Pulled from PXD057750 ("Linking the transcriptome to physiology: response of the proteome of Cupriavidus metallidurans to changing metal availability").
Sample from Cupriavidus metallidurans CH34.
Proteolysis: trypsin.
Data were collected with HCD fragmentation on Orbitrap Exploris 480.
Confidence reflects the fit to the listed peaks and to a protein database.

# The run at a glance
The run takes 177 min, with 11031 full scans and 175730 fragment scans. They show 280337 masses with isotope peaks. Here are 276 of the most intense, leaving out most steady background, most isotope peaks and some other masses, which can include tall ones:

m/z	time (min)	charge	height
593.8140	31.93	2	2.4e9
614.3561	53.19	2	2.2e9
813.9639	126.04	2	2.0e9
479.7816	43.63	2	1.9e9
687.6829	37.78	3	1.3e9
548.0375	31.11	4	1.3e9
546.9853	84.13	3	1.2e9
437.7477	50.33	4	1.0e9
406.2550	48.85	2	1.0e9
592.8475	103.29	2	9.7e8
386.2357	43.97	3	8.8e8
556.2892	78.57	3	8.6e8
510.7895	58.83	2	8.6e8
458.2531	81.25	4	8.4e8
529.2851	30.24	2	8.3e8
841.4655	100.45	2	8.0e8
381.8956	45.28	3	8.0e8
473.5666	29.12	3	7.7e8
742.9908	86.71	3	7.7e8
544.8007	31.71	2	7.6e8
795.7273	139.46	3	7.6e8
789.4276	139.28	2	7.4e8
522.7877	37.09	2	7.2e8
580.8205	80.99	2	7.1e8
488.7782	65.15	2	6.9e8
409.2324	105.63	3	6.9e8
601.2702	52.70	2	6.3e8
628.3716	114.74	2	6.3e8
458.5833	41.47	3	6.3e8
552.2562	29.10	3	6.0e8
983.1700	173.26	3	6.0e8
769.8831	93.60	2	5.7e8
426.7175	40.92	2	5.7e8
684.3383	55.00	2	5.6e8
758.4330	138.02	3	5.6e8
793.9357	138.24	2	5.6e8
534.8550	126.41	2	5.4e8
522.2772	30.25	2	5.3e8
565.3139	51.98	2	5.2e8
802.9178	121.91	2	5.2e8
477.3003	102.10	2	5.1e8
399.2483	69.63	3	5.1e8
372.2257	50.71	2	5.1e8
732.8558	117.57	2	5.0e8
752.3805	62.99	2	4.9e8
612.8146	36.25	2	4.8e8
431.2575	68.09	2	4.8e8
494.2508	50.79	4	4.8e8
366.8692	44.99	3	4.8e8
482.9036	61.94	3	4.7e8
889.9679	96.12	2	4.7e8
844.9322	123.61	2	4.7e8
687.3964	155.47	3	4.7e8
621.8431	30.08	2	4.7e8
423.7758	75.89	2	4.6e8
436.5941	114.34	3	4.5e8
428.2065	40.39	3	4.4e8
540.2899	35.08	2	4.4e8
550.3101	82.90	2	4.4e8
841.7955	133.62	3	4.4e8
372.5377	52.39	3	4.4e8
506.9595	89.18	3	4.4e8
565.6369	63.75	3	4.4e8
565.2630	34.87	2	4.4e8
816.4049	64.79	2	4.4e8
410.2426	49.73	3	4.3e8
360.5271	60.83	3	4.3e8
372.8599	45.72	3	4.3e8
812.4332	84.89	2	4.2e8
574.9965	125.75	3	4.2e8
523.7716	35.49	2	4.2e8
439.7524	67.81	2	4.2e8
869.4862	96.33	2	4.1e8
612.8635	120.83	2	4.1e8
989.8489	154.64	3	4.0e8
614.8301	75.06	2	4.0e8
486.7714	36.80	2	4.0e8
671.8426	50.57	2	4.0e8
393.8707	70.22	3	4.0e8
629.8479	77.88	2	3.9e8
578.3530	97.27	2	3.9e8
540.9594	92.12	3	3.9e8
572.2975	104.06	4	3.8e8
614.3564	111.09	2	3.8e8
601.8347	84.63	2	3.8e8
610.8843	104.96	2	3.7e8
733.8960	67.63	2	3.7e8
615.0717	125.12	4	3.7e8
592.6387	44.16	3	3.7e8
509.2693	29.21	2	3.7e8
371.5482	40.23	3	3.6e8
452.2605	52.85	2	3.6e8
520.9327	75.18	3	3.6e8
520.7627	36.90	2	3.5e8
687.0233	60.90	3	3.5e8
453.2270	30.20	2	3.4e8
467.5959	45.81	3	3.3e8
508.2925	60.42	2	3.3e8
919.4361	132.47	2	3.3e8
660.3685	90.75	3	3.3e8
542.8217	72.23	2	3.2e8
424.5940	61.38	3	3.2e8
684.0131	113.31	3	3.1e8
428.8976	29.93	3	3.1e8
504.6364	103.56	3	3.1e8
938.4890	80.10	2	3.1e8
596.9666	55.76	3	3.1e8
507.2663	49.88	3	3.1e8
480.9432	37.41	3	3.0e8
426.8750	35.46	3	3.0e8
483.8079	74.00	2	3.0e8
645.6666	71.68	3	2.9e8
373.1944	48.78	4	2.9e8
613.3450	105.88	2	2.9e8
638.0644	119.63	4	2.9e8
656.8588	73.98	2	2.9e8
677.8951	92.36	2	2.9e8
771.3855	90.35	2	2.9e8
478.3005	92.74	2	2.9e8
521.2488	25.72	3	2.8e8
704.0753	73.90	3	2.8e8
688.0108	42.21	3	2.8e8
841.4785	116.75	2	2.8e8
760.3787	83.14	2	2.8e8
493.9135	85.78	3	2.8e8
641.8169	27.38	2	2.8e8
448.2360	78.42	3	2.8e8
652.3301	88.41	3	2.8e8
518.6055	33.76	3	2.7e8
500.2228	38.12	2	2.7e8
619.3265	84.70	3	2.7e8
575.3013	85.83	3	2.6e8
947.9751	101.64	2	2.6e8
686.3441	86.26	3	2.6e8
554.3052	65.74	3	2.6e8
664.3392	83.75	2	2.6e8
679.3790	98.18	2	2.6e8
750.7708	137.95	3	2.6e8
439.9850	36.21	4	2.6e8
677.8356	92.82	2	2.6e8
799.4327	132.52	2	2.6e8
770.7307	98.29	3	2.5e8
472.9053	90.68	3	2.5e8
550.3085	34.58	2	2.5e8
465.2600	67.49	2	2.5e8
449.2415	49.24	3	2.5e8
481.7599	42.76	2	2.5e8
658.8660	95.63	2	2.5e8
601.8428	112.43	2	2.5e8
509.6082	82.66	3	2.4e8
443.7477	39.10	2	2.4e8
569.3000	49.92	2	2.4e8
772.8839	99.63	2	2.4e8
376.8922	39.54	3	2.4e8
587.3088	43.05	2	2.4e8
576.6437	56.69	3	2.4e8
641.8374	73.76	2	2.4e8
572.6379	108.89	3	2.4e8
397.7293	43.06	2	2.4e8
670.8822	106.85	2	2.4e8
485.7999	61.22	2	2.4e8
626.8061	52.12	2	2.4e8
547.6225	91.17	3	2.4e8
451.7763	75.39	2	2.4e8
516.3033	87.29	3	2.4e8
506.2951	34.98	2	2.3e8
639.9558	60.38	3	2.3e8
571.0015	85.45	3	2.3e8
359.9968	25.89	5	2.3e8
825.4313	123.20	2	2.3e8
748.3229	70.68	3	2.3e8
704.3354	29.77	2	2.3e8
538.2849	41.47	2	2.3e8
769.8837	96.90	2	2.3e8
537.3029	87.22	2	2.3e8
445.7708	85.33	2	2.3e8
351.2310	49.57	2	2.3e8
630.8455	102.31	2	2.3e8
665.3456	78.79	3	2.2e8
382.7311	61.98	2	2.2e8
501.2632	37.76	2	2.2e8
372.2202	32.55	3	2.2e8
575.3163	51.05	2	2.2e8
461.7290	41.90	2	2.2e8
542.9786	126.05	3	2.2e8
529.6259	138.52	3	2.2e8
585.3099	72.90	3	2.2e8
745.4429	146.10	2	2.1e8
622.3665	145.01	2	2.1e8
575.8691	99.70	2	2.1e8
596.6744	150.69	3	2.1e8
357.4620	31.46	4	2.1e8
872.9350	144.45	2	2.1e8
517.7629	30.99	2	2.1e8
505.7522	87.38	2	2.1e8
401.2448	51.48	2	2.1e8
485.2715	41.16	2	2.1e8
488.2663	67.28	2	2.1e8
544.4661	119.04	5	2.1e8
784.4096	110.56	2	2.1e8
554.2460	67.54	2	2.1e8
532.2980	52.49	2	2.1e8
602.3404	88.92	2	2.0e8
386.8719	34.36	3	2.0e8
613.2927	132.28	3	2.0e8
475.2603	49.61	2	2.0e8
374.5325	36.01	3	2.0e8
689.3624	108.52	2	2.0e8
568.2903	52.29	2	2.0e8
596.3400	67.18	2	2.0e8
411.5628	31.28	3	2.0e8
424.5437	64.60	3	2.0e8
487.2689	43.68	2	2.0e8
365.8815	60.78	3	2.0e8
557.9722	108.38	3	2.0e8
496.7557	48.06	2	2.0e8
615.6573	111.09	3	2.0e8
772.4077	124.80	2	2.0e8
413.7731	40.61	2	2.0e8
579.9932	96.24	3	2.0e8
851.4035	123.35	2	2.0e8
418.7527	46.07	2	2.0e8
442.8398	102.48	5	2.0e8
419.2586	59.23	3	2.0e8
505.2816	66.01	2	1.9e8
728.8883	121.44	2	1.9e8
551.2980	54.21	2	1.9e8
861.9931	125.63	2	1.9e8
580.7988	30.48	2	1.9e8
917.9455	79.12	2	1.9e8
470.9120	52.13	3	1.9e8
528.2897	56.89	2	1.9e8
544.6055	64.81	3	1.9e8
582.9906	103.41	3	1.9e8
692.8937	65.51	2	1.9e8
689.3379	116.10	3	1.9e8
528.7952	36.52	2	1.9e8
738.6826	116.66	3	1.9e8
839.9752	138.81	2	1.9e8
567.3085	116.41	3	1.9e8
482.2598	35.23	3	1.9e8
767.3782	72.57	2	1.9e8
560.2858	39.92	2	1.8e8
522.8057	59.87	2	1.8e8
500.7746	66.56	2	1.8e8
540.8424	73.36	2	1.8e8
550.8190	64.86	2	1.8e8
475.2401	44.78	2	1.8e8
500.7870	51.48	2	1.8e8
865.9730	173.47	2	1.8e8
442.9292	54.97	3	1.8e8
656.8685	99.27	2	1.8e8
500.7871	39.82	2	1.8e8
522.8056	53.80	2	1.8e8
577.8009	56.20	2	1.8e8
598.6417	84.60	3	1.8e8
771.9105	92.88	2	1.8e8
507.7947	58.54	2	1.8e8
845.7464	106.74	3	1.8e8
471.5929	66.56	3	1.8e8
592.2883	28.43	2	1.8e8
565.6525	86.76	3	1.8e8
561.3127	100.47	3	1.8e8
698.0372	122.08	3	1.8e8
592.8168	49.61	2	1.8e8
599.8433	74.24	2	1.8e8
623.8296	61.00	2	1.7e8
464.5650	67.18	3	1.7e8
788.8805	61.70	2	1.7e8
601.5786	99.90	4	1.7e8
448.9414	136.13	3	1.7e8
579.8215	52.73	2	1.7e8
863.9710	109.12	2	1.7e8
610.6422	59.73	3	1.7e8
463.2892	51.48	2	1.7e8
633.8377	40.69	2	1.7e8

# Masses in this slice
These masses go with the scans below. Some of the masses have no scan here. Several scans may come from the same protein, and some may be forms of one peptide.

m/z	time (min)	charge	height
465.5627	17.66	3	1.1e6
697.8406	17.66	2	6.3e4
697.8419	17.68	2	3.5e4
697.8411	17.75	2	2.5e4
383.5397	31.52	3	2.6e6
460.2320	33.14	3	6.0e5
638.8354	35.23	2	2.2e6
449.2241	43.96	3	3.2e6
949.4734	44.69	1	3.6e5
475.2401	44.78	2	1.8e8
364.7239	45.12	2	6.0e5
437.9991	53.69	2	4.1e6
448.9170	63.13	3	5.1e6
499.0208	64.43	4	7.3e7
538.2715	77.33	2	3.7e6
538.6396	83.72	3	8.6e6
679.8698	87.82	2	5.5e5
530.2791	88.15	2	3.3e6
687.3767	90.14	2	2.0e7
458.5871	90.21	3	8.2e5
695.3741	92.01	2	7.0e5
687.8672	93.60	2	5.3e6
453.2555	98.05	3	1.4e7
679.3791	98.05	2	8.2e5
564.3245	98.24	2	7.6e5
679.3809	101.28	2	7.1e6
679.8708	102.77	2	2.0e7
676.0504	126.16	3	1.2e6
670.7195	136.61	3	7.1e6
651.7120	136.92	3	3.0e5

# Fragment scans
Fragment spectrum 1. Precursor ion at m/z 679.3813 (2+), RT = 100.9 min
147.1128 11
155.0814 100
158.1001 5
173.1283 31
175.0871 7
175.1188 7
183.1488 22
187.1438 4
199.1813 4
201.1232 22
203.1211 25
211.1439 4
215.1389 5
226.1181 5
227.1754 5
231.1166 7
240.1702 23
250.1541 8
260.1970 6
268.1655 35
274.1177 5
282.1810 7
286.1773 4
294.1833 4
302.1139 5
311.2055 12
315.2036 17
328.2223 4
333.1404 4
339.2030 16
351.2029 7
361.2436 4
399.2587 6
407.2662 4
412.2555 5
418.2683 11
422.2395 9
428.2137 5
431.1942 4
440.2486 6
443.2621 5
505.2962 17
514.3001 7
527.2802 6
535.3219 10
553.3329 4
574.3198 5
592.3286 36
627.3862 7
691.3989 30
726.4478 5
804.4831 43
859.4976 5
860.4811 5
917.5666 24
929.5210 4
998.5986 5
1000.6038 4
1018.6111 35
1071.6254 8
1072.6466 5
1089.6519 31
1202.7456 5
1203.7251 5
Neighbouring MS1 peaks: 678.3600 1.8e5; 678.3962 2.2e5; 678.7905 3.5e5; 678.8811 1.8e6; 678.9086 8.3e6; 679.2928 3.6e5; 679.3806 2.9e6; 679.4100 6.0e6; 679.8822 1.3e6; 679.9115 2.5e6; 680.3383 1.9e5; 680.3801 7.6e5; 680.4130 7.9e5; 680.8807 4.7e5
Fragment annotation:
  147.1128 y1
  203.1211 a2
  231.1166 b2
  998.5986 y10
Putative peptide: MVEGVNILANAVK [90%]

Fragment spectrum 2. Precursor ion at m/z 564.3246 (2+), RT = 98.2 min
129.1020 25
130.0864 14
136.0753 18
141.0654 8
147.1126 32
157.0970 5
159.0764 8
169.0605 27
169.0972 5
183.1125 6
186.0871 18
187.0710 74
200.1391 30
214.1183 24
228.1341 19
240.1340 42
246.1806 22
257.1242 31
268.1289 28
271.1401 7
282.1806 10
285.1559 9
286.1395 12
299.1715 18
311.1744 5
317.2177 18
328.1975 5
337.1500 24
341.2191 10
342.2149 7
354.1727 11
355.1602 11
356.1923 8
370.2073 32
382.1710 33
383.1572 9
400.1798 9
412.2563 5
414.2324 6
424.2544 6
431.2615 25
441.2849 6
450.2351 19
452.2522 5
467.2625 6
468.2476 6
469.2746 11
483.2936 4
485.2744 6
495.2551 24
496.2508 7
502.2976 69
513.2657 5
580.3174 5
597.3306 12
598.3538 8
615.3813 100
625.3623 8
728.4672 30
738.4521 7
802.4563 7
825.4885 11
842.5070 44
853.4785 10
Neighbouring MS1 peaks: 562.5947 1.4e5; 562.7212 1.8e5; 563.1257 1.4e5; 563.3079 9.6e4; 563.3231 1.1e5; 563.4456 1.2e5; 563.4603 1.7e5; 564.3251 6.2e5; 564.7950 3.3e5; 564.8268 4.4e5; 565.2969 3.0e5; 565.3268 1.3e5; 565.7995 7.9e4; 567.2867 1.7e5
Fragment annotation:
  129.1020 y1-18
  130.0864 y1-17
  147.1126 y1
  157.0970 internal-GV
  159.0764 a2
  169.0605 b2-18
  186.0871 internal-AN
  187.0710 b2
  200.1391 internal-NI-28
  214.1183 internal-VN
  228.1341 internal-NI
  246.1806 y2
  257.1242 internal-ANA
  268.1289 b3-18
  271.1401 internal-GVN
  285.1559 internal-NAV
  286.1395 b3
  299.1715 internal-LAN
  317.2177 y3
  341.2191 internal-NIL
  356.1923 internal-ANAV
  370.2073 internal-LANA
  382.1710 b4-18
  383.1572 b4-17
  400.1798 b4
  412.2563 internal-NILA
  414.2324 y4-17
  431.2615 y4
  485.2744 y5-17
  495.2551 b5-18
  502.2976 y5
  513.2657 b5
  598.3538 y6-17
  615.3813 y6
  728.4672 y7
  825.4885 y8-17
  842.5070 y8
Putative peptide: EGVNILANAVK [99%]

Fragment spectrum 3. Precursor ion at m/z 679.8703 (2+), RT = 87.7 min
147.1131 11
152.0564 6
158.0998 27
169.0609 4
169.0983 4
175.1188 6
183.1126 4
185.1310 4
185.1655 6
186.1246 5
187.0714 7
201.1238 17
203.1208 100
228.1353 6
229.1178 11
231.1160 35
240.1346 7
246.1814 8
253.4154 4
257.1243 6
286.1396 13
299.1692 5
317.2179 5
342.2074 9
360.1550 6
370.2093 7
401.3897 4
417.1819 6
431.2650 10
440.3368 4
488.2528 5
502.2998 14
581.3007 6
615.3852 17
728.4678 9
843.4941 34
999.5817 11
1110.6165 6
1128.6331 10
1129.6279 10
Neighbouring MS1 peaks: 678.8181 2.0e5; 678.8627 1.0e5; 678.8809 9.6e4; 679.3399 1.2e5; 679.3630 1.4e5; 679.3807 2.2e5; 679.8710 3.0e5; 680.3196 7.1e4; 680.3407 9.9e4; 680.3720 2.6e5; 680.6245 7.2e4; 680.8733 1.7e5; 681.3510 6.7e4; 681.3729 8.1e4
Relative to scan 1, this peptide measures about 0.98 Da heavier. Shared peaks include scan 1's b2 and y1. Shifted by that mass: that scan's y10 to 999.5817.
Fragment annotation:
  147.1131 y1
  169.0609 internal-EG-18
  187.0714 internal-EG
  201.1238 internal-VE-28
  203.1208 a2
  229.1178 internal-VE
  231.1160 b2
  246.1814 y2
  257.1243 internal-ANA
  286.1396 internal-VEG
  299.1692 internal-LAN
  317.2179 y3
  360.1550 b3
  370.2093 internal-LANA
  417.1819 b4
  431.2650 y4
  502.2998 y5
  615.3852 y6
  728.4678 y7
  843.4941 y8
  999.5817 y10
  1110.6165 y11-18
  1128.6331 y11
  1129.6279 y11 isotope
Putative peptide: MVEGVN(deam)ILANAVK [99%]

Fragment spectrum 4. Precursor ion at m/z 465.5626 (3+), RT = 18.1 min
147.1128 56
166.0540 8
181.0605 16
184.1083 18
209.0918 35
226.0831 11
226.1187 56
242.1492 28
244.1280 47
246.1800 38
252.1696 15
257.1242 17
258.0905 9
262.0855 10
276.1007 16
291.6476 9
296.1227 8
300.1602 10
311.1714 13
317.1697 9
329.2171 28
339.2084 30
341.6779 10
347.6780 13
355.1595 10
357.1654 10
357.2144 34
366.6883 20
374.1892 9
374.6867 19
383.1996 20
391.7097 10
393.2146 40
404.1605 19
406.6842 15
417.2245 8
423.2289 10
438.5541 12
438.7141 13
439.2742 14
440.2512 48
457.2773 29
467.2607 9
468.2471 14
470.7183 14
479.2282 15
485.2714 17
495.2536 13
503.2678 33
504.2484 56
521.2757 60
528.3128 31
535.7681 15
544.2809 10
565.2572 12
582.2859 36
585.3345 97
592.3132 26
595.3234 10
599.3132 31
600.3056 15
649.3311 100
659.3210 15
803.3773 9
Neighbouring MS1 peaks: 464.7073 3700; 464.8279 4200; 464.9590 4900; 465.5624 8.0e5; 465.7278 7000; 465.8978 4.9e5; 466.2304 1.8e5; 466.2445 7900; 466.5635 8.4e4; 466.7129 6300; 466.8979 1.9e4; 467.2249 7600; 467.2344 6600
Fragment annotation:
  147.1128 y1
  226.1187 b2-18
  242.1492 internal-LQ
  244.1280 b2
  246.1800 y2
  257.1242 internal-GAQ
  262.0855 internal-NM(ox)
  276.1007 internal-QM(ox)
  291.6476 b5-17(2+)
  300.1602 b5(2+)
  329.2171 a3
  339.2084 b3-18
  357.2144 b3
  393.2146 y3
  404.1605 internal-M(ox)GAQ
  457.2773 a4
  467.2607 b4-18
  468.2471 b4-17
  485.2714 b4
  504.2484 y4-17
  521.2757 y4
  528.3128 y5-64
  582.2859 b5-17
  585.3345 y6-64
  592.3132 y5
  599.3132 b5
  649.3311 y6
  803.3773 b7
Putative peptide: DKLQNM(ox)GAQM(ox)VK [99%]

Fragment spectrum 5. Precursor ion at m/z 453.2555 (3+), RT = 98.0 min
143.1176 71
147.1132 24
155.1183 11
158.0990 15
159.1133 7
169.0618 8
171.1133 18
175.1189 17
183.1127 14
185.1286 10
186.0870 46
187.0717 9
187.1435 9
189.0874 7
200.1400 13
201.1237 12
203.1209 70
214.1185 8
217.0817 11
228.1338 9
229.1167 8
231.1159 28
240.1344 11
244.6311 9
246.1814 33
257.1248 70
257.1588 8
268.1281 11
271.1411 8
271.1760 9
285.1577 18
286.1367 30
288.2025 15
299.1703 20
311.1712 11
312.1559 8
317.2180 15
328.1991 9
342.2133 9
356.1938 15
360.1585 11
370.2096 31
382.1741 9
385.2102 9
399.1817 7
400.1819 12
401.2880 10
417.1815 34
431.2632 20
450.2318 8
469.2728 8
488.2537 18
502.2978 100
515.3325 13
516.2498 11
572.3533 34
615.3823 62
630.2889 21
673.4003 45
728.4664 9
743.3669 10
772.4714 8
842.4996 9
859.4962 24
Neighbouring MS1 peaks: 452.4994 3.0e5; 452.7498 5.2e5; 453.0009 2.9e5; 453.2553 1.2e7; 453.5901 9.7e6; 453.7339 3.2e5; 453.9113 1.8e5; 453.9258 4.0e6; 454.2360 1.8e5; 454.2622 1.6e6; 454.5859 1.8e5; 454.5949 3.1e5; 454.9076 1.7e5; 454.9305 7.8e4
Against scan 3, this peptide measures about 0.98 Da lighter. The peaks in common include scan 3's b4, y1, y2, y3, y4, y5, y6 and y7. Shifted by that mass: scan 3's y8 to 842.4996.
Fragment annotation:
  147.1132 y1
  159.1133 y3(2+)
  203.1209 a2
  231.1159 b2
  246.1814 y2
  257.1248 internal-ANA
  271.1411 internal-GVN
  285.1577 internal-NAV
  299.1703 internal-LAN
  317.2180 y3
  356.1938 internal-ANAV
  360.1585 b3
  370.2096 internal-LANA
  385.2102 internal-VEGV
  400.1819 internal-EGVN
  417.1815 b4
  431.2632 y4
  488.2537 a5
  502.2978 y5
  516.2498 b5
  615.3823 y6
  630.2889 b6
  728.4664 y7
  743.3669 b7
  842.4996 y8
Putative peptide: MVEGVNILANAVK [99%]

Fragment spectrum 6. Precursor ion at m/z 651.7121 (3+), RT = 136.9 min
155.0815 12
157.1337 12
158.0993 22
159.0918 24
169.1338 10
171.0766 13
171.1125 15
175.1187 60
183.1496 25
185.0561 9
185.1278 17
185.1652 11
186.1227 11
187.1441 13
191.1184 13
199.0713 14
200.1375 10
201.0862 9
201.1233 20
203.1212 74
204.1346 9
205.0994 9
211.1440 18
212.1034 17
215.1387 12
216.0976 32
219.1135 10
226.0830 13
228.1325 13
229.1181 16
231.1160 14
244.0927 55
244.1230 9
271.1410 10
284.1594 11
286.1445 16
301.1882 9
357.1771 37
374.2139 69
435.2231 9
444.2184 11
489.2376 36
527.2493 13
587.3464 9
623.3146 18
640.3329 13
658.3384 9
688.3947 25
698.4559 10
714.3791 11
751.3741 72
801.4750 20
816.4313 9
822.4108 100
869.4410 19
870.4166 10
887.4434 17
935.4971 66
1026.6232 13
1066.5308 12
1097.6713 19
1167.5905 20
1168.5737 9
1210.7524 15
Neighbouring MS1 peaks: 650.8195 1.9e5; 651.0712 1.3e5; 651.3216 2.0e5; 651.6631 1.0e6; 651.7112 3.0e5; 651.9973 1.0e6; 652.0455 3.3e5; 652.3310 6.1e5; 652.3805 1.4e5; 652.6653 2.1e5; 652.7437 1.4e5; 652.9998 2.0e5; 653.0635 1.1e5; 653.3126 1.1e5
Relative to scan 5, this peptide measures about 595.37 Da heavier. The peaks in common include scan 5's b2. Shifted by that mass: that scan's y4 to 1026.6232 (y10 here), y5 to 1097.6713 (y11 here), y6 to 1210.7524 (y12 here).
Fragment annotation:
  203.1212 a2
  231.1160 b2
  284.1594 y3-17
  301.1882 y3
  1026.6232 y10
  1097.6713 y11
  1210.7524 y12
Putative peptide: MVEGVNILANAVKVTLGPK [90%]

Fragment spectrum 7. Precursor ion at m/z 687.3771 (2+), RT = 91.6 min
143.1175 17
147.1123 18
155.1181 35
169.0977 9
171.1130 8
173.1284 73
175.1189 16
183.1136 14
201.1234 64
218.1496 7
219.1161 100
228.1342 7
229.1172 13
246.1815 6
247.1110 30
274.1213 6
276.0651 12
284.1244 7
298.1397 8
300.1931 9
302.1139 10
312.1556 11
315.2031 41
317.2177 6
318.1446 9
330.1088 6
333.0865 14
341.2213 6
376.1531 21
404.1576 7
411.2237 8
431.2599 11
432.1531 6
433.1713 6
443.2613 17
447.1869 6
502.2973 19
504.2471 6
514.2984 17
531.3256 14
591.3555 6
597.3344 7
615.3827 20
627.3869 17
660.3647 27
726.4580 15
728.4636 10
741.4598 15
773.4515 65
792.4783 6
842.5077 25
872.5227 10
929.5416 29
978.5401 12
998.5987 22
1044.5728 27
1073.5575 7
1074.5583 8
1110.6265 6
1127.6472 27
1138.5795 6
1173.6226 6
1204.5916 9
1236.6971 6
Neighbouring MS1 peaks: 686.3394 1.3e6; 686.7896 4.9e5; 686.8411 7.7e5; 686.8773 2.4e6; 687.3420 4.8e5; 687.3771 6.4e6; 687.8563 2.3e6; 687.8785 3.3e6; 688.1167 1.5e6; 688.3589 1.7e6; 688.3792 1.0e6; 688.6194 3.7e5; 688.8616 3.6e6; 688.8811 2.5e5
Compared with scan 1, the neutral mass is about 15.99 Da heavier. Recurring here: scan 1's y1 and y10. Shifted by that mass: scan 1's b2 to 247.1110.
Fragment annotation:
  147.1123 y1
  183.1136 b2-64
  219.1161 a2
  246.1815 y2
  247.1110 b2
  300.1931 y3-17
  312.1556 b3-64
  317.2177 y3
  376.1531 b3
  431.2599 y4
  433.1713 b4
  502.2973 y5
  615.3827 y6
  728.4636 y7
  842.5077 y8
  998.5987 y10
  1127.6472 y11
Putative peptide: M(ox)VEGVNILANAVK [99%]
Probably co-isolated: GLC(cam)DGVIEATLAR, 2+, precursor 687.86. Ions: b2 171.1130, y1 175.1189, y5 531.3256, y6 660.3647, y7 773.4515, y8 872.5227, y9 929.5416, y10 1044.5728, y11 1204.5916

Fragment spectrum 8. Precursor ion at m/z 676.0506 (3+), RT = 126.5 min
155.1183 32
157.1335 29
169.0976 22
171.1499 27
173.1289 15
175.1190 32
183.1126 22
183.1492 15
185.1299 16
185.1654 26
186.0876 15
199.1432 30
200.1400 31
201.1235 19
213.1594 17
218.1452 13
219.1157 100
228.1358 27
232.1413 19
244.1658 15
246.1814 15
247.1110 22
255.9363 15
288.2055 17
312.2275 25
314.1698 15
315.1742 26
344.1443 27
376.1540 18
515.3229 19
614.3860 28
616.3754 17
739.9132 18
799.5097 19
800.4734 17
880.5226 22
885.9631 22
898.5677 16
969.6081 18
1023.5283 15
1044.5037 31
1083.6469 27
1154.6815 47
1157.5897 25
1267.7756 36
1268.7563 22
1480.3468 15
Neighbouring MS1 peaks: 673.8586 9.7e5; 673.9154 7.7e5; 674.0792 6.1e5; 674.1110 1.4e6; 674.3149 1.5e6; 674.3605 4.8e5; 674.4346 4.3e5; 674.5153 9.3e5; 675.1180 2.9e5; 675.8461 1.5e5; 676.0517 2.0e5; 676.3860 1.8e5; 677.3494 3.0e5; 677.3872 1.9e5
Compared with scan 7, this peptide measures about 652.39 Da heavier. Recurring here: that scan's b2 and b3. Shifted by that mass: that scan's y1 to 799.5097 (y7 here), y2 to 898.5677 (y8 here), y3 to 969.6081 (y9 here), y4 to 1083.6469 (y10 here), y5 to 1154.6815 (y11 here).
Fragment annotation:
  183.1126 b2-64
  219.1157 a2
  244.1658 y2
  247.1110 b2
  376.1540 b3
  515.3229 y5
  614.3860 y6
  799.5097 y7
  898.5677 y8
  969.6081 y9
  1083.6469 y10
  1154.6815 y11
  1267.7756 y12
Putative peptide: M(ox)VEGVNILANAVK(cam)VTLGPK [90%]

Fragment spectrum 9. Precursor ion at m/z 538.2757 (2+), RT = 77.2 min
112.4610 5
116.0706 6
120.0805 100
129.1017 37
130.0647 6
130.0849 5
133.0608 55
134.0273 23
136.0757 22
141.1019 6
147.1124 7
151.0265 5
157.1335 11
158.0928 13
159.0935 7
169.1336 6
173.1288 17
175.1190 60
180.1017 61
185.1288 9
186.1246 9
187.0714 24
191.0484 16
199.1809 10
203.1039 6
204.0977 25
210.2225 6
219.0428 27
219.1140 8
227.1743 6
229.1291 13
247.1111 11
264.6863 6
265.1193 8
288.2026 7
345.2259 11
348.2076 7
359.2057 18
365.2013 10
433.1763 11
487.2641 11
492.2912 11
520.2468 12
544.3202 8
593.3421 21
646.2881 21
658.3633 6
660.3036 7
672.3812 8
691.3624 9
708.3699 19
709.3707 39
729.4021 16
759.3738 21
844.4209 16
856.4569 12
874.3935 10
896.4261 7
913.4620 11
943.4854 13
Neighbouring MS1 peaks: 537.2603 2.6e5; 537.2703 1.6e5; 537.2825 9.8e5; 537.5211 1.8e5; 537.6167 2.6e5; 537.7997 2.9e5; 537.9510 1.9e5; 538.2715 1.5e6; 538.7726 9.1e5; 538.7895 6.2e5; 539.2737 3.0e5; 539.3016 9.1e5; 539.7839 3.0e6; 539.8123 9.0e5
Compared with scan 7, this peptide measures about 298.20 Da lighter. The peaks in common include that scan's b2 and b4. Shifted by that mass: scan 7's y4 to 133.0608 (y1 here), y5 to 204.0977 (y2 here).
Fragment annotation:
  133.0608 y1
  187.0714 y2-17
  204.0977 y2
  219.1140 a2
  247.1111 b2
  433.1763 b4
  646.2881 b6
  759.3738 b7
  943.4854 b9
Putative peptide: M(ox)VEGVNILAN [99%]

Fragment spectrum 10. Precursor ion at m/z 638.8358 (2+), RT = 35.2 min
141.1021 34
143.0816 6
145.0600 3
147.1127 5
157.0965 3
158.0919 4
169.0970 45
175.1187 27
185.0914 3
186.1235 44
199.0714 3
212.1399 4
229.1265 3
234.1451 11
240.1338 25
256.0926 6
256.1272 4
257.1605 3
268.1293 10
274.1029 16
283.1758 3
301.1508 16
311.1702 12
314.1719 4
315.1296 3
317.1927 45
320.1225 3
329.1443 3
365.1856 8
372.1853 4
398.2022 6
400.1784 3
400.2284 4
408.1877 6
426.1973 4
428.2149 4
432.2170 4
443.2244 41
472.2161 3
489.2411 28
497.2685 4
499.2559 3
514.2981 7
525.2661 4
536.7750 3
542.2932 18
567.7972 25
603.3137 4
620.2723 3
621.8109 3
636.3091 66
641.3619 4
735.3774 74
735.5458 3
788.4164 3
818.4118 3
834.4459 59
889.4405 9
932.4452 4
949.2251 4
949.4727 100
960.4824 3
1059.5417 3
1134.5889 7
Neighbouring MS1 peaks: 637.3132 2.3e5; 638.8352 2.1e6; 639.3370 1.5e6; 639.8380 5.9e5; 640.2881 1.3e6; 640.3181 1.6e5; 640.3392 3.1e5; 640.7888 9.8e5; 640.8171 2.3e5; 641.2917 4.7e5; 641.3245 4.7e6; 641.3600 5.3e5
Fragment annotation:
  143.0816 b2
  158.0919 y1-17
  175.1187 y1
  229.1265 y2-17
  257.1605 internal-AK(cam)
  301.1508 internal-K(cam)D
  311.1702 b3-17
  314.1719 internal-DVV
  315.1296 internal-GDAA
  317.1927 y3
  320.1225 internal-FGD
  372.1853 internal-AK(cam)D
  426.1973 b4-17
  432.2170 y4
  443.2244 b4
  472.2161 y5-17
  489.2411 y5
  514.2981 a5
  525.2661 b5-17
  542.2932 b5
  567.7972 y10(2+)
  603.3137 y11(2+)
  636.3091 y6
  641.3619 b6
  735.3774 y7
  834.4459 y8
  932.4452 y9-17
  949.4727 y9
  960.4824 b9
  1134.5889 y10
Putative peptide: AAK(cam)DVVFGDAAR [75%]

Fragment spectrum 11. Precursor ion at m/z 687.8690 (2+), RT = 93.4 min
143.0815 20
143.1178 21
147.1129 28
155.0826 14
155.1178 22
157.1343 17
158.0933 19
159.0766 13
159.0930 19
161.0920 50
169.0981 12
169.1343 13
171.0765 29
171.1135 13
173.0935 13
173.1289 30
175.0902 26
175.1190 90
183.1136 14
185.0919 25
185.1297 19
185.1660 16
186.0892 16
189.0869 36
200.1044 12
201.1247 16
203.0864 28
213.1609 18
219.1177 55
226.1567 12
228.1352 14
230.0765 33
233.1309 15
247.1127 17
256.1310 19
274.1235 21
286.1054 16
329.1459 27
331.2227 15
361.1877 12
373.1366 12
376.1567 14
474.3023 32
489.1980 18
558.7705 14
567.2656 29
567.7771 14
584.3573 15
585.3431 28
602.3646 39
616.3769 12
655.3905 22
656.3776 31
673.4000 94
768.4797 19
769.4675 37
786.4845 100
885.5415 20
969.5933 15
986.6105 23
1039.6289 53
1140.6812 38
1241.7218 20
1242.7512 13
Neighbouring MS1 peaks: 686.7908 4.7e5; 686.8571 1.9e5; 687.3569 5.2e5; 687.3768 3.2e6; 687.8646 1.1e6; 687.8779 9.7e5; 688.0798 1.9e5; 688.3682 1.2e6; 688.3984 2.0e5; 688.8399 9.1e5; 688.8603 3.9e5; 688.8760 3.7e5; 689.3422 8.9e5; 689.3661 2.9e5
Fragment annotation: -
Putative peptide: not identified

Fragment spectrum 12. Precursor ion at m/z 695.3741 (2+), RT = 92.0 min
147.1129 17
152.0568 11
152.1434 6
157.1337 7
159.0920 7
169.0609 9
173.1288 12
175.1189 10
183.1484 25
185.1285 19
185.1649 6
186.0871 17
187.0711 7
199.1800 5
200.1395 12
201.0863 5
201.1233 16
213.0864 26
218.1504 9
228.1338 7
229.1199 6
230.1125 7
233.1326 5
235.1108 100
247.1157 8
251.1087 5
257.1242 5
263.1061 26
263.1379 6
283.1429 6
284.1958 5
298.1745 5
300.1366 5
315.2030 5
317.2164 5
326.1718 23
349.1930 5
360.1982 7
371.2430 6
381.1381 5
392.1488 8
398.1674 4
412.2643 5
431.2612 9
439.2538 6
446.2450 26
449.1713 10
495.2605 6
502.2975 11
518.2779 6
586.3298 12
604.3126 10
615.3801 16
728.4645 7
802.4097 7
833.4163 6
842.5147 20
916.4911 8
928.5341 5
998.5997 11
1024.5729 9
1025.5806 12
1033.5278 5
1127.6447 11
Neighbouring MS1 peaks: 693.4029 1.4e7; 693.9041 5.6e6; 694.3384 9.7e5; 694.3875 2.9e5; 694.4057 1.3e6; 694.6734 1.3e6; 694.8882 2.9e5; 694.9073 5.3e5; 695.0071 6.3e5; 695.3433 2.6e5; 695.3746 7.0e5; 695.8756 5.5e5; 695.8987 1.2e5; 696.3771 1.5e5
Relative to scan 1, the neutral mass is about 31.99 Da heavier. Shared peaks include that scan's y1 and y10. Moved by the same mass: scan 1's b2 to 263.1061.
Fragment annotation:
  147.1129 y1
  235.1108 a2
  257.1242 internal-ANA
  263.1061 b2
  317.2164 y3
  392.1488 b3
  431.2612 y4
  449.1713 b4
  502.2975 y5
  615.3801 y6
  728.4645 y7
  842.5147 y8
  998.5997 y10
  1127.6447 y11
Putative peptide: M(diox)VEGVNILANAVK [85%]

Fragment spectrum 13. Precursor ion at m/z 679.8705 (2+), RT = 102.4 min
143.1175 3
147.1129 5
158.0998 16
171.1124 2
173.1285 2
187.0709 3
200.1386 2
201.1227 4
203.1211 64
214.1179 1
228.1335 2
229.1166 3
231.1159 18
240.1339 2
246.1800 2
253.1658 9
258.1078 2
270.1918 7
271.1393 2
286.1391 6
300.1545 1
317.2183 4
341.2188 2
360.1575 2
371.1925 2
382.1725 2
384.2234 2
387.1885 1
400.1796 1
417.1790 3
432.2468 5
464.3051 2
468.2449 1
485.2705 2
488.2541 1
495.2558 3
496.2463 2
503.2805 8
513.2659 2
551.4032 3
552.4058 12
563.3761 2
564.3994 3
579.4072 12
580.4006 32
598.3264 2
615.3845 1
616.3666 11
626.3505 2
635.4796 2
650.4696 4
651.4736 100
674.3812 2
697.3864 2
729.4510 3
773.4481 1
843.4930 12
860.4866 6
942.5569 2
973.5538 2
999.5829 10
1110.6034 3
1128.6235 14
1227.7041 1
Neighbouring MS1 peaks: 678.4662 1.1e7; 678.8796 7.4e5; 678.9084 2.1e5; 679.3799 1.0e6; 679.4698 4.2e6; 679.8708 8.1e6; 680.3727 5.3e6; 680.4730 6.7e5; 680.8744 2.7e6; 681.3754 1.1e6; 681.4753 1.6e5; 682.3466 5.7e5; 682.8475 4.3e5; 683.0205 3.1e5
Same precursor as scan 3, but 15 min later. A modification may sit on another residue here, which would move the fragments between the two sites. Shared peaks include that scan's b3, b4, y1, y2, y3, y8, y10 and y11.
Fragment annotation:
  147.1129 y1
  203.1211 a2
  231.1159 b2
  246.1800 y2
  258.1078 internal-AN(deam)A
  271.1393 internal-GVN
  286.1391 internal-VEG
  300.1545 internal-LAN(deam)
  317.2183 y3
  341.2188 internal-NIL
  360.1575 b3
  371.1925 internal-LAN(deam)A
  384.2234 internal-GVNI
  400.1796 internal-EGVN
  417.1790 b4
  432.2468 y4
  503.2805 y5
  616.3666 y6
  729.4510 y7
  843.4930 y8
  942.5569 y9
  999.5829 y10
  1110.6034 y11-18
  1128.6235 y11
  1227.7041 y12
Putative peptide: MVEGVNILAN(deam)AVK [99%]

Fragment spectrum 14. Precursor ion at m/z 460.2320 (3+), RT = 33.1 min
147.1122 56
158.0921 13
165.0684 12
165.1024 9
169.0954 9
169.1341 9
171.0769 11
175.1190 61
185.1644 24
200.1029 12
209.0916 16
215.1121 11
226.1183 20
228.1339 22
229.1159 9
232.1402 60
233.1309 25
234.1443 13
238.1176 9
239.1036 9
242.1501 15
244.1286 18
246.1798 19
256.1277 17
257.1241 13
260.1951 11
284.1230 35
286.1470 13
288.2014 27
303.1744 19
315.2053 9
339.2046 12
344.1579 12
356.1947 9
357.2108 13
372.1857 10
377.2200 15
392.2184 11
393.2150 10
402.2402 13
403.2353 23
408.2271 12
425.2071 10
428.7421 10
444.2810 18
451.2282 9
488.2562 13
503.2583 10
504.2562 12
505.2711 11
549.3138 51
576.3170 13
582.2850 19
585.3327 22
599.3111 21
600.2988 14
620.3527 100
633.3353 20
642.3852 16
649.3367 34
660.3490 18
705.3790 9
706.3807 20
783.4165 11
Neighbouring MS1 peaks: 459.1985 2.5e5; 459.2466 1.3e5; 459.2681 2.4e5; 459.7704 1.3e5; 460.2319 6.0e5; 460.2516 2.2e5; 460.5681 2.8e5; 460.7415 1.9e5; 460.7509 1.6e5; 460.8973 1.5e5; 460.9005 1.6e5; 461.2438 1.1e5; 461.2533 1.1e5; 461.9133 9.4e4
Relative to scan 4, this peptide measures about 15.99 Da lighter. Recurring here: that scan's b2, b3, b5, y1 and y2. Moved by the same mass: scan 4's y3 to 377.2200, y5 to 576.3170, y6 to 633.3353.
Fragment annotation:
  147.1122 y1
  226.1183 b2-18
  244.1286 b2
  246.1798 y2
  257.1241 internal-GAQ
  339.2046 b3-18
  357.2108 b3
  377.2200 y3
  488.2562 y4-17
  576.3170 y5
  582.2850 b5-17
  599.3111 b5
  633.3353 y6
Putative peptide: DKLQNM(ox)GAQMVK [99%]

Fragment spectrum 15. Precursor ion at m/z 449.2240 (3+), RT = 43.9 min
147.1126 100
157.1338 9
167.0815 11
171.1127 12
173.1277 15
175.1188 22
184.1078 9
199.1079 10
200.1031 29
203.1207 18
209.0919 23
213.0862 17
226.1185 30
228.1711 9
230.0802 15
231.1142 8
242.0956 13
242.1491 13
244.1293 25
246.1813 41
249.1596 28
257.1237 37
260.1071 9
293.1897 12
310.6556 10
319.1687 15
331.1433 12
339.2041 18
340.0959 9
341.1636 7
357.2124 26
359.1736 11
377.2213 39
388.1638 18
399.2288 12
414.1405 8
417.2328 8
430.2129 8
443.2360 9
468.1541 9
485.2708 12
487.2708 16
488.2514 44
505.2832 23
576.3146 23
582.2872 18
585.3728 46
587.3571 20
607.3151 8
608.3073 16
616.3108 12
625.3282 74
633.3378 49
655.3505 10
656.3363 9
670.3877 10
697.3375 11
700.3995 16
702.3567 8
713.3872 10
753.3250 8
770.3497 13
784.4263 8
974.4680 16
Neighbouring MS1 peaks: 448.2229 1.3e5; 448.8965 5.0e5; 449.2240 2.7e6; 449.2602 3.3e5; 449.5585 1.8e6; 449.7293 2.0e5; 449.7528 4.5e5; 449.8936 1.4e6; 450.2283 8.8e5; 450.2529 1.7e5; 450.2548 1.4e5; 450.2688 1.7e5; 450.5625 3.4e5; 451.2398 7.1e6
Compared with scan 14, this peptide measures about 33.02 Da lighter. Shared peaks include that scan's b2, b3, y1, y2, y3, y5 and y6.
Fragment annotation:
  147.1126 y1
  200.1031 internal-AQ
  203.1207 internal-MV-28
  226.1185 b2-18
  228.1711 y2-18
  231.1142 internal-MV
  242.1491 internal-LQ
  244.1293 b2
  246.1813 y2
  257.1237 internal-GAQ
  260.1071 internal-QM
  331.1433 internal-AQM
  339.2041 b3-18
  357.2124 b3
  359.1736 internal-QMV
  377.2213 y3
  388.1638 internal-MGAQ
  414.1405 internal-QN(-nh3)MG
  430.2129 internal-AQMV
  485.2708 b4
  487.2708 y4-18
  488.2514 y4-17
  505.2832 y4
  576.3146 y5
  582.2872 b5
  616.3108 y6-17
  633.3378 y6
  753.3250 b7-17
  770.3497 b7
Putative peptide: DKLQN(-nh3)MGAQMVK [75%]

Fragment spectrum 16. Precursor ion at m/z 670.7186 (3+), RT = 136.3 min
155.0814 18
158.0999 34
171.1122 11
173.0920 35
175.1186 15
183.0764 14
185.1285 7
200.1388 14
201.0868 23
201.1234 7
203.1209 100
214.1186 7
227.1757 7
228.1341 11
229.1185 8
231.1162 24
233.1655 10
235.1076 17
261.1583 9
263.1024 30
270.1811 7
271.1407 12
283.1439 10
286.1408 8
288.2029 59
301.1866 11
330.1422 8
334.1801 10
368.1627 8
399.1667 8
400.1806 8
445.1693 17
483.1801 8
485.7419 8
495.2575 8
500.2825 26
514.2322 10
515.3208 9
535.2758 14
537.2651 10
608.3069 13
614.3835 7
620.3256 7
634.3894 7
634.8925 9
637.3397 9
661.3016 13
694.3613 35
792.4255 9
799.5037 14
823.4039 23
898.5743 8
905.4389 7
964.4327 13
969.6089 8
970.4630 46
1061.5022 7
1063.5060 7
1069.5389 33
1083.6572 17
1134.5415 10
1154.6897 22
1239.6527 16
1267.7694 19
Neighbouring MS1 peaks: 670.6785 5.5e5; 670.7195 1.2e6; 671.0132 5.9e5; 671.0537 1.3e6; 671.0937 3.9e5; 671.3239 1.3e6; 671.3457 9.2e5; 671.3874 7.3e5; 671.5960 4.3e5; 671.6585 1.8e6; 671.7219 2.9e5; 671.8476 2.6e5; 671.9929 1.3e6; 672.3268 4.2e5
Against scan 6, the neutral mass is about 57.02 Da heavier. Recurring here: that scan's b2 and y3. Moved by the same mass: scan 6's y10 to 1083.6572, y11 to 1154.6897, y12 to 1267.7694.
Fragment annotation:
  203.1209 a2
  231.1162 b2
  271.1407 internal-GVN
  286.1408 internal-VEG
  301.1866 y3
  399.1667 b4-18
  400.1806 internal-EGVN
  515.3208 y5
  614.3835 y6
  634.3894 y12(2+)
  634.8925 y12(2+) isotope
  799.5037 y7
  898.5743 y8
  969.6089 y9
  1083.6572 y10
  1154.6897 y11
  1267.7694 y12
Putative peptide: MVEGVNILANAVK(cam)VTLGPK [90%]

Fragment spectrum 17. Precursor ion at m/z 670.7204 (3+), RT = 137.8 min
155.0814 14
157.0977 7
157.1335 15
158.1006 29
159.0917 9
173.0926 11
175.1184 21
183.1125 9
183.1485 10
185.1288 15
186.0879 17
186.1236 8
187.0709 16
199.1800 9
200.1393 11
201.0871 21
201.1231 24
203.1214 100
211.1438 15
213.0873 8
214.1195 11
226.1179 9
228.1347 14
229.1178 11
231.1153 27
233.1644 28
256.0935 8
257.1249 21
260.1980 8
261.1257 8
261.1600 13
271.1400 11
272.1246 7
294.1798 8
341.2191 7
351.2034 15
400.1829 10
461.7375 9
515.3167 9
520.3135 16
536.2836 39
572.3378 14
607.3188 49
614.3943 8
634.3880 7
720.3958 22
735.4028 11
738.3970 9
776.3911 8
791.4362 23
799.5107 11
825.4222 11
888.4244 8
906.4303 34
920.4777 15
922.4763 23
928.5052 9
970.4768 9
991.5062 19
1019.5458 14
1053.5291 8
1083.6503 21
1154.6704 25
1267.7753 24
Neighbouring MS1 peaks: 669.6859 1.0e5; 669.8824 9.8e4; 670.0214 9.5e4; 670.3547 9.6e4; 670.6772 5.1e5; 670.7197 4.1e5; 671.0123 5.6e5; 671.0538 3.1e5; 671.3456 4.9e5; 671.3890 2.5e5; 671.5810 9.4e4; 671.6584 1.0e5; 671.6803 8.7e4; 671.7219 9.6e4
Fragment annotation:
  203.1214 a2
  231.1153 b2
  257.1249 internal-ANA
  271.1400 internal-GVN
  341.2191 internal-NIL
  400.1829 internal-EGVN
  515.3167 y5
  614.3943 y6
  634.3880 y12(2+)
  799.5107 y7
  1083.6503 y10
  1154.6704 y11
  1267.7753 y12
Putative peptide: MVEGVNILANAVK(cam)VTLGPK [35%]

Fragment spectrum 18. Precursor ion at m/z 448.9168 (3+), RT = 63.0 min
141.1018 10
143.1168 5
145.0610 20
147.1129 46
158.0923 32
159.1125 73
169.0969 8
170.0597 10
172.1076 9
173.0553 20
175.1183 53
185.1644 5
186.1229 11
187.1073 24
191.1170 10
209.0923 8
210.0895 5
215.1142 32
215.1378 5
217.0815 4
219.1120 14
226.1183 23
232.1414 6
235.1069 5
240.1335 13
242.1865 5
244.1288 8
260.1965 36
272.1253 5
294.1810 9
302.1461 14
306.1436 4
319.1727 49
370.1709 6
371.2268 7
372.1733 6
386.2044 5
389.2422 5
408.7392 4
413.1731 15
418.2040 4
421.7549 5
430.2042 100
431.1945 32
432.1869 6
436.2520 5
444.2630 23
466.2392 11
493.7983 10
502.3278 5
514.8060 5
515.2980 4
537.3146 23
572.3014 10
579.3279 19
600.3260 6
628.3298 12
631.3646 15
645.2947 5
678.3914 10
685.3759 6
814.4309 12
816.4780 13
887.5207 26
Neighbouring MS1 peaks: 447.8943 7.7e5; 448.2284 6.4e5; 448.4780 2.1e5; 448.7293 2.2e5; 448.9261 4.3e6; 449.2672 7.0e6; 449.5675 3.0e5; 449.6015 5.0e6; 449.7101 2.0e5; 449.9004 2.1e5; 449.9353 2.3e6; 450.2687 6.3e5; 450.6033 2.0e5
Fragment annotation:
  145.0610 a2
  147.1129 y1
  173.0553 b2
  242.1865 y2-18
  244.1288 a3
  260.1965 y2
  272.1253 b3
  371.2268 y3-18
  386.2044 internal-AK(cam)E
  389.2422 y3
  408.7392 y6(2+)
  444.2630 y7(2+)
  493.7983 y8(2+)
  502.3278 y4
  537.3146 y9(2+)
  631.3646 y5
  816.4780 y6
  887.5207 y7
Putative peptide: DGVSVAK(cam)EIELK [75%]

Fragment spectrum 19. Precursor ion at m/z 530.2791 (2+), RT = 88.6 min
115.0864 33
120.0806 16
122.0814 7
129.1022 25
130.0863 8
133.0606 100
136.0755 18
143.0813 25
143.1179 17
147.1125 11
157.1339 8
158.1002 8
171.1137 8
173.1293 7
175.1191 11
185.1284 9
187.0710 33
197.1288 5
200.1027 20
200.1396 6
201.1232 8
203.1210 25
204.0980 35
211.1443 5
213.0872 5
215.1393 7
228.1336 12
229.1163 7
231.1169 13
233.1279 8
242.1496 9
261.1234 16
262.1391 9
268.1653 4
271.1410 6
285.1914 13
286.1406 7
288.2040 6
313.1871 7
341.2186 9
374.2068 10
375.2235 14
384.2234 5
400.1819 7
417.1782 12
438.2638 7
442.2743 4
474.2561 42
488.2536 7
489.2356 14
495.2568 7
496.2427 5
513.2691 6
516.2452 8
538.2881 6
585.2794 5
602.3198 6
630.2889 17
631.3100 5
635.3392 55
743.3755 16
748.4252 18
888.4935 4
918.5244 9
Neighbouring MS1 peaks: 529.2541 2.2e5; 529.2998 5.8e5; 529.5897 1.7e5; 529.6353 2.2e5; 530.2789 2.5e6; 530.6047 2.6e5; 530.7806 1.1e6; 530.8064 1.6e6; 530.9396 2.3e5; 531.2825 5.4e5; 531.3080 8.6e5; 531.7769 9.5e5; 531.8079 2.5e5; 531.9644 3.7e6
Against scan 9, this peptide measures about 15.99 Da lighter. Shared peaks include that scan's y1 and y2. Shifted by that mass: scan 9's b2 to 231.1169, b4 to 417.1782, b6 to 630.2889, b7 to 743.3755.
Fragment annotation:
  133.0606 y1
  187.0710 y2-17
  203.1210 a2
  204.0980 y2
  231.1169 b2
  271.1410 internal-GVN
  286.1406 internal-VEG
  341.2186 internal-NIL
  384.2234 internal-GVNI
  400.1819 internal-EGVN
  417.1782 b4
  488.2536 a5
  516.2452 b5
  630.2889 b6
  743.3755 b7
Putative peptide: MVEGVNILAN [99%]

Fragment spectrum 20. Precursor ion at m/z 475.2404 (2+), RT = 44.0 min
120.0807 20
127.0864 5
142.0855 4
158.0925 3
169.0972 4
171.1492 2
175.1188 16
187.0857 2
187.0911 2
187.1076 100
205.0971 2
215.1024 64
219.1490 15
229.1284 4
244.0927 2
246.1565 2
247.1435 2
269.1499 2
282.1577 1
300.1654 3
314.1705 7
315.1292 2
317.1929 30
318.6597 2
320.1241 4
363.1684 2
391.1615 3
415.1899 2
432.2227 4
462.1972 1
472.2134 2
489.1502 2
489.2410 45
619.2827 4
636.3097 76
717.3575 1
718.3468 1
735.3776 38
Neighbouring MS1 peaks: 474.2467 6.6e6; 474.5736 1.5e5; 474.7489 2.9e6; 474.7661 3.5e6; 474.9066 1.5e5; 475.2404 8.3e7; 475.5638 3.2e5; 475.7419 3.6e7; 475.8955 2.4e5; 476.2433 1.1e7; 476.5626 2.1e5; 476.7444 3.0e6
Fragment annotation:
  120.0807 imm(F)
  158.0925 y1-17
  175.1188 y1
  187.1076 a2
  205.0971 internal-FG
  215.1024 b2
  219.1490 internal-VF-28
  229.1284 y2-17
  244.0927 internal-GDA
  246.1565 y2
  247.1435 internal-VF
  300.1654 y3-17
  314.1705 b3
  315.1292 internal-GDAA
  317.1929 y3
  318.6597 y6(2+)
  320.1241 internal-FGD
  391.1615 internal-FGDA
  415.1899 y4-17
  432.2227 y4
  472.2134 y5-17
  489.2410 y5
  619.2827 y6-17
  636.3097 y6
  718.3468 y7-17
  735.3776 y7
Putative peptide: DVVFGDAAR [99%]

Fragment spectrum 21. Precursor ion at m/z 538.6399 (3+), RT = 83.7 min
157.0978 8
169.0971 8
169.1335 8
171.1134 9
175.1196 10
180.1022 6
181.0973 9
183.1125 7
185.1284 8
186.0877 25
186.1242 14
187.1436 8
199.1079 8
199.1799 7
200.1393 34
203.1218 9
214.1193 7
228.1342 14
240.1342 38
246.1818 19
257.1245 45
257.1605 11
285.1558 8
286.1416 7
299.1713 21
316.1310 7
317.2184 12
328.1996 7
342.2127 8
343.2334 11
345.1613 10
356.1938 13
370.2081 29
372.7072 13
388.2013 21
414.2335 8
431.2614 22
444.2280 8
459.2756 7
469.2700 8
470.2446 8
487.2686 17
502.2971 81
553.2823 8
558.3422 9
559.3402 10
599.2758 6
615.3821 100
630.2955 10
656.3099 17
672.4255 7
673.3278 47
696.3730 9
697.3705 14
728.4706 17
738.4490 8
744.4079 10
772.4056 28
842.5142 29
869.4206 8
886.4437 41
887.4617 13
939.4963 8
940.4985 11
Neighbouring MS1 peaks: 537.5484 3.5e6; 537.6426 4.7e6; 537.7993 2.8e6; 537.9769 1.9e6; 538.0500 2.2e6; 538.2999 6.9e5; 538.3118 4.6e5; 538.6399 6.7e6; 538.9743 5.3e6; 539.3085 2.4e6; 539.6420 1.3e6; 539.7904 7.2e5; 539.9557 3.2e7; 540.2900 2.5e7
Fragment annotation:
  157.0978 internal-GV
  171.1134 internal-AV
  185.1284 internal-LA
  186.0877 b3-17(2+)
  186.1242 internal-VN-28
  200.1393 internal-NI-28
  214.1193 internal-VN
  228.1342 internal-NI
  240.1342 b2-17
  246.1818 y2
  257.1245 internal-ANA
  257.1605 b2
  285.1558 internal-NAV
  286.1416 internal-VEG
  299.1713 internal-LAN
  317.2184 y3
  356.1938 internal-ANAV
  370.2081 internal-LANA
  388.2013 b3
  414.2335 y4-17
  431.2614 y4
  459.2756 a4
  470.2446 b4-17
  487.2686 b4
  502.2971 y5
  615.3821 y6
  656.3099 b6-17
  673.3278 b6
  728.4706 y7
  744.4079 a7
  772.4056 b7
  842.5142 y8
  869.4206 b8-17
  886.4437 b8
Putative peptide: (cam)-AKMVEGVNILANAVK [40%]; alternatively AK(cam)MVEGVNILANAVK [30%]

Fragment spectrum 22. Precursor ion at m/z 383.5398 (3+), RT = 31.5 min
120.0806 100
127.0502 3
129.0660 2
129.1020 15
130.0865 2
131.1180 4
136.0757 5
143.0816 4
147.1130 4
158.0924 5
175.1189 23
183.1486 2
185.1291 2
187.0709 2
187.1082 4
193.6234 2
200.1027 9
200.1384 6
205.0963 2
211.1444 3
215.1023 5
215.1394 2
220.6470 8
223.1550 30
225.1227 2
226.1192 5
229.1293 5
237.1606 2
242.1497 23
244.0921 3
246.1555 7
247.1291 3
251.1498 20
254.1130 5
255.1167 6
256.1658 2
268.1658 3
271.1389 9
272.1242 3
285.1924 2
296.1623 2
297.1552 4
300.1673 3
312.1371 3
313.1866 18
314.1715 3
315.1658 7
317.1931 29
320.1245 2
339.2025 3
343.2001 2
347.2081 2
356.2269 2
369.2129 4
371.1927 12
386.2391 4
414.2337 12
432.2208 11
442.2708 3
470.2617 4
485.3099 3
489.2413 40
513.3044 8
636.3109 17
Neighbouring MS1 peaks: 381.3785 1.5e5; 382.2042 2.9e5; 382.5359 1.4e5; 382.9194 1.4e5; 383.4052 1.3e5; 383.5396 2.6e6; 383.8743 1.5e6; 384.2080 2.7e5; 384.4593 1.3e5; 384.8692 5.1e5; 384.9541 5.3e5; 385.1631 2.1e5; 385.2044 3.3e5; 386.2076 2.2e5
Compared with scan 20, this peptide measures about 199.13 Da heavier. Shared peaks include that scan's y1, y2, y3, y4, y5 and y6. Shifted by that mass: that scan's b2 to 414.2337 (b4 here), b3 to 513.3044 (b5 here).
Fragment annotation:
  120.0806 imm(F)
  143.0816 internal-AA
  158.0924 y1-17
  175.1189 y1
  187.0709 internal-DA
  187.1082 internal-DV-28
  200.1384 b2
  205.0963 internal-FG
  215.1023 internal-DV
  229.1293 y2-17
  244.0921 internal-GDA
  246.1555 y2
  297.1552 b3-18
  300.1673 y3-17
  314.1715 internal-DVV
  315.1658 b3
  317.1931 y3
  320.1245 internal-FGD
  343.2001 internal-KDV
  386.2391 a4
  414.2337 b4
  432.2208 y4
  485.3099 a5
  489.2413 y5
  513.3044 b5
  636.3109 y6
Putative peptide: AKDVVFGDAAR [99%]

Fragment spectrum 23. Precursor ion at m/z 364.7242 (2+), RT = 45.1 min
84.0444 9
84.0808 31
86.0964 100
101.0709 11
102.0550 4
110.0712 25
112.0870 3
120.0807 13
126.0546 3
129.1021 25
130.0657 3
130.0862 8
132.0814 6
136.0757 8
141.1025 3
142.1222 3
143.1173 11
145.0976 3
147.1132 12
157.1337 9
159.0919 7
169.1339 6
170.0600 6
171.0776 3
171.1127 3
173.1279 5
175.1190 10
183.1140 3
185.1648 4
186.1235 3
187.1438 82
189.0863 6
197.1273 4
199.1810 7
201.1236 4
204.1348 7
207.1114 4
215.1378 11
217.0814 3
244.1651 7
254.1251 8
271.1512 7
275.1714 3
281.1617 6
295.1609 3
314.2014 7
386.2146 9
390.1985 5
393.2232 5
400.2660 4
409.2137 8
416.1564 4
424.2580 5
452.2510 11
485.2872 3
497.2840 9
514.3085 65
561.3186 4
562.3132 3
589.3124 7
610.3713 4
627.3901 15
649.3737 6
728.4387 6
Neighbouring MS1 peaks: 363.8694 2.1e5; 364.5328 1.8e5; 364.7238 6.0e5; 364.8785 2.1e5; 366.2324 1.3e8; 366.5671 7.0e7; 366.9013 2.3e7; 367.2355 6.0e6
Fragment annotation:
  84.0808 imm(K-17)
  86.0964 imm(L/I)
  112.0870 imm(R-17)
  143.1173 internal-LG-28
  171.1127 internal-LG
  175.1190 y1
  186.1235 internal-KG
  187.1438 a2
  197.1273 b2-18
  215.1378 b2
  244.1651 a3
  314.2014 y6(2+)
  497.2840 y5-17
  514.3085 y5
  610.3713 y6-17
  627.3901 y6
  728.4387 p
Putative peptide: TLGPKGR [60%]

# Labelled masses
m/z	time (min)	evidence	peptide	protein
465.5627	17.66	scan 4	DKLQNM(ox)GAQM(ox)VK	groEL
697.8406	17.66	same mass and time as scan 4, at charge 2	DKLQNM(ox)GAQM(ox)VK	groEL
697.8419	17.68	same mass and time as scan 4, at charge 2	DKLQNM(ox)GAQM(ox)VK	groEL
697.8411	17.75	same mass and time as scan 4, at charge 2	DKLQNM(ox)GAQM(ox)VK	groEL
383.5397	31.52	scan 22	AKDVVFGDAAR	groEL
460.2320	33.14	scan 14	DKLQNM(ox)GAQMVK	groEL
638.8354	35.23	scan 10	AAK(cam)DVVFGDAAR (uncertain)	groEL, if the peptide is right
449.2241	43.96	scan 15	DKLQN(-nh3)MGAQMVK (uncertain)	groEL, if the peptide is right
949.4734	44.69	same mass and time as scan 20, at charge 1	DVVFGDAAR	groEL
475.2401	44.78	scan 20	DVVFGDAAR	groEL
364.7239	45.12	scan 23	TLGPKGR (uncertain)	groEL, if the peptide is right
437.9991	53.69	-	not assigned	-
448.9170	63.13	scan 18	DGVSVAK(cam)EIELK (uncertain)	groEL, if the peptide is right
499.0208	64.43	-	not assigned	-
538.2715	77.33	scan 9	M(ox)VEGVNILAN	groEL
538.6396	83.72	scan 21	(cam)-AKMVEGVNILANAVK (only a guess)	groEL, if the peptide is right
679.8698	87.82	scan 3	MVEGVN(deam)ILANAVK	groEL
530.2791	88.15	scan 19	MVEGVNILAN	groEL
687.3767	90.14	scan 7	M(ox)VEGVNILANAVK	groEL
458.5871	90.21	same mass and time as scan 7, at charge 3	M(ox)VEGVNILANAVK	groEL
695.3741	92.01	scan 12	M(diox)VEGVNILANAVK	groEL
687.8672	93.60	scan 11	not assigned	-
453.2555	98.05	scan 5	MVEGVNILANAVK	groEL
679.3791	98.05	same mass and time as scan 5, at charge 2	MVEGVNILANAVK	groEL
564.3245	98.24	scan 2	EGVNILANAVK	groEL
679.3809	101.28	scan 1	MVEGVNILANAVK	groEL
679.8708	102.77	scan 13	MVEGVNILAN(deam)AVK	groEL
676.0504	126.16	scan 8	M(ox)VEGVNILANAVK(cam)VTLGPK	groEL
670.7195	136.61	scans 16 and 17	MVEGVNILANAVK(cam)VTLGPK	groEL
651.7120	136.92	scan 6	MVEGVNILANAVKVTLGPK	groEL

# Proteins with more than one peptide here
- Scans 1, 2, 3, 4, 5, 6, 7, 8, 9, 12, 13, 14, 16, 19, 20 and 22: 7 peptides of Chaperonin GroEL (groEL, Q1LQS4). These scans cover residues 3-13, 16-34 and 64-75 of its 547 residues. Scans 10, 15, 17, 18, 21 and 23 may belong here too.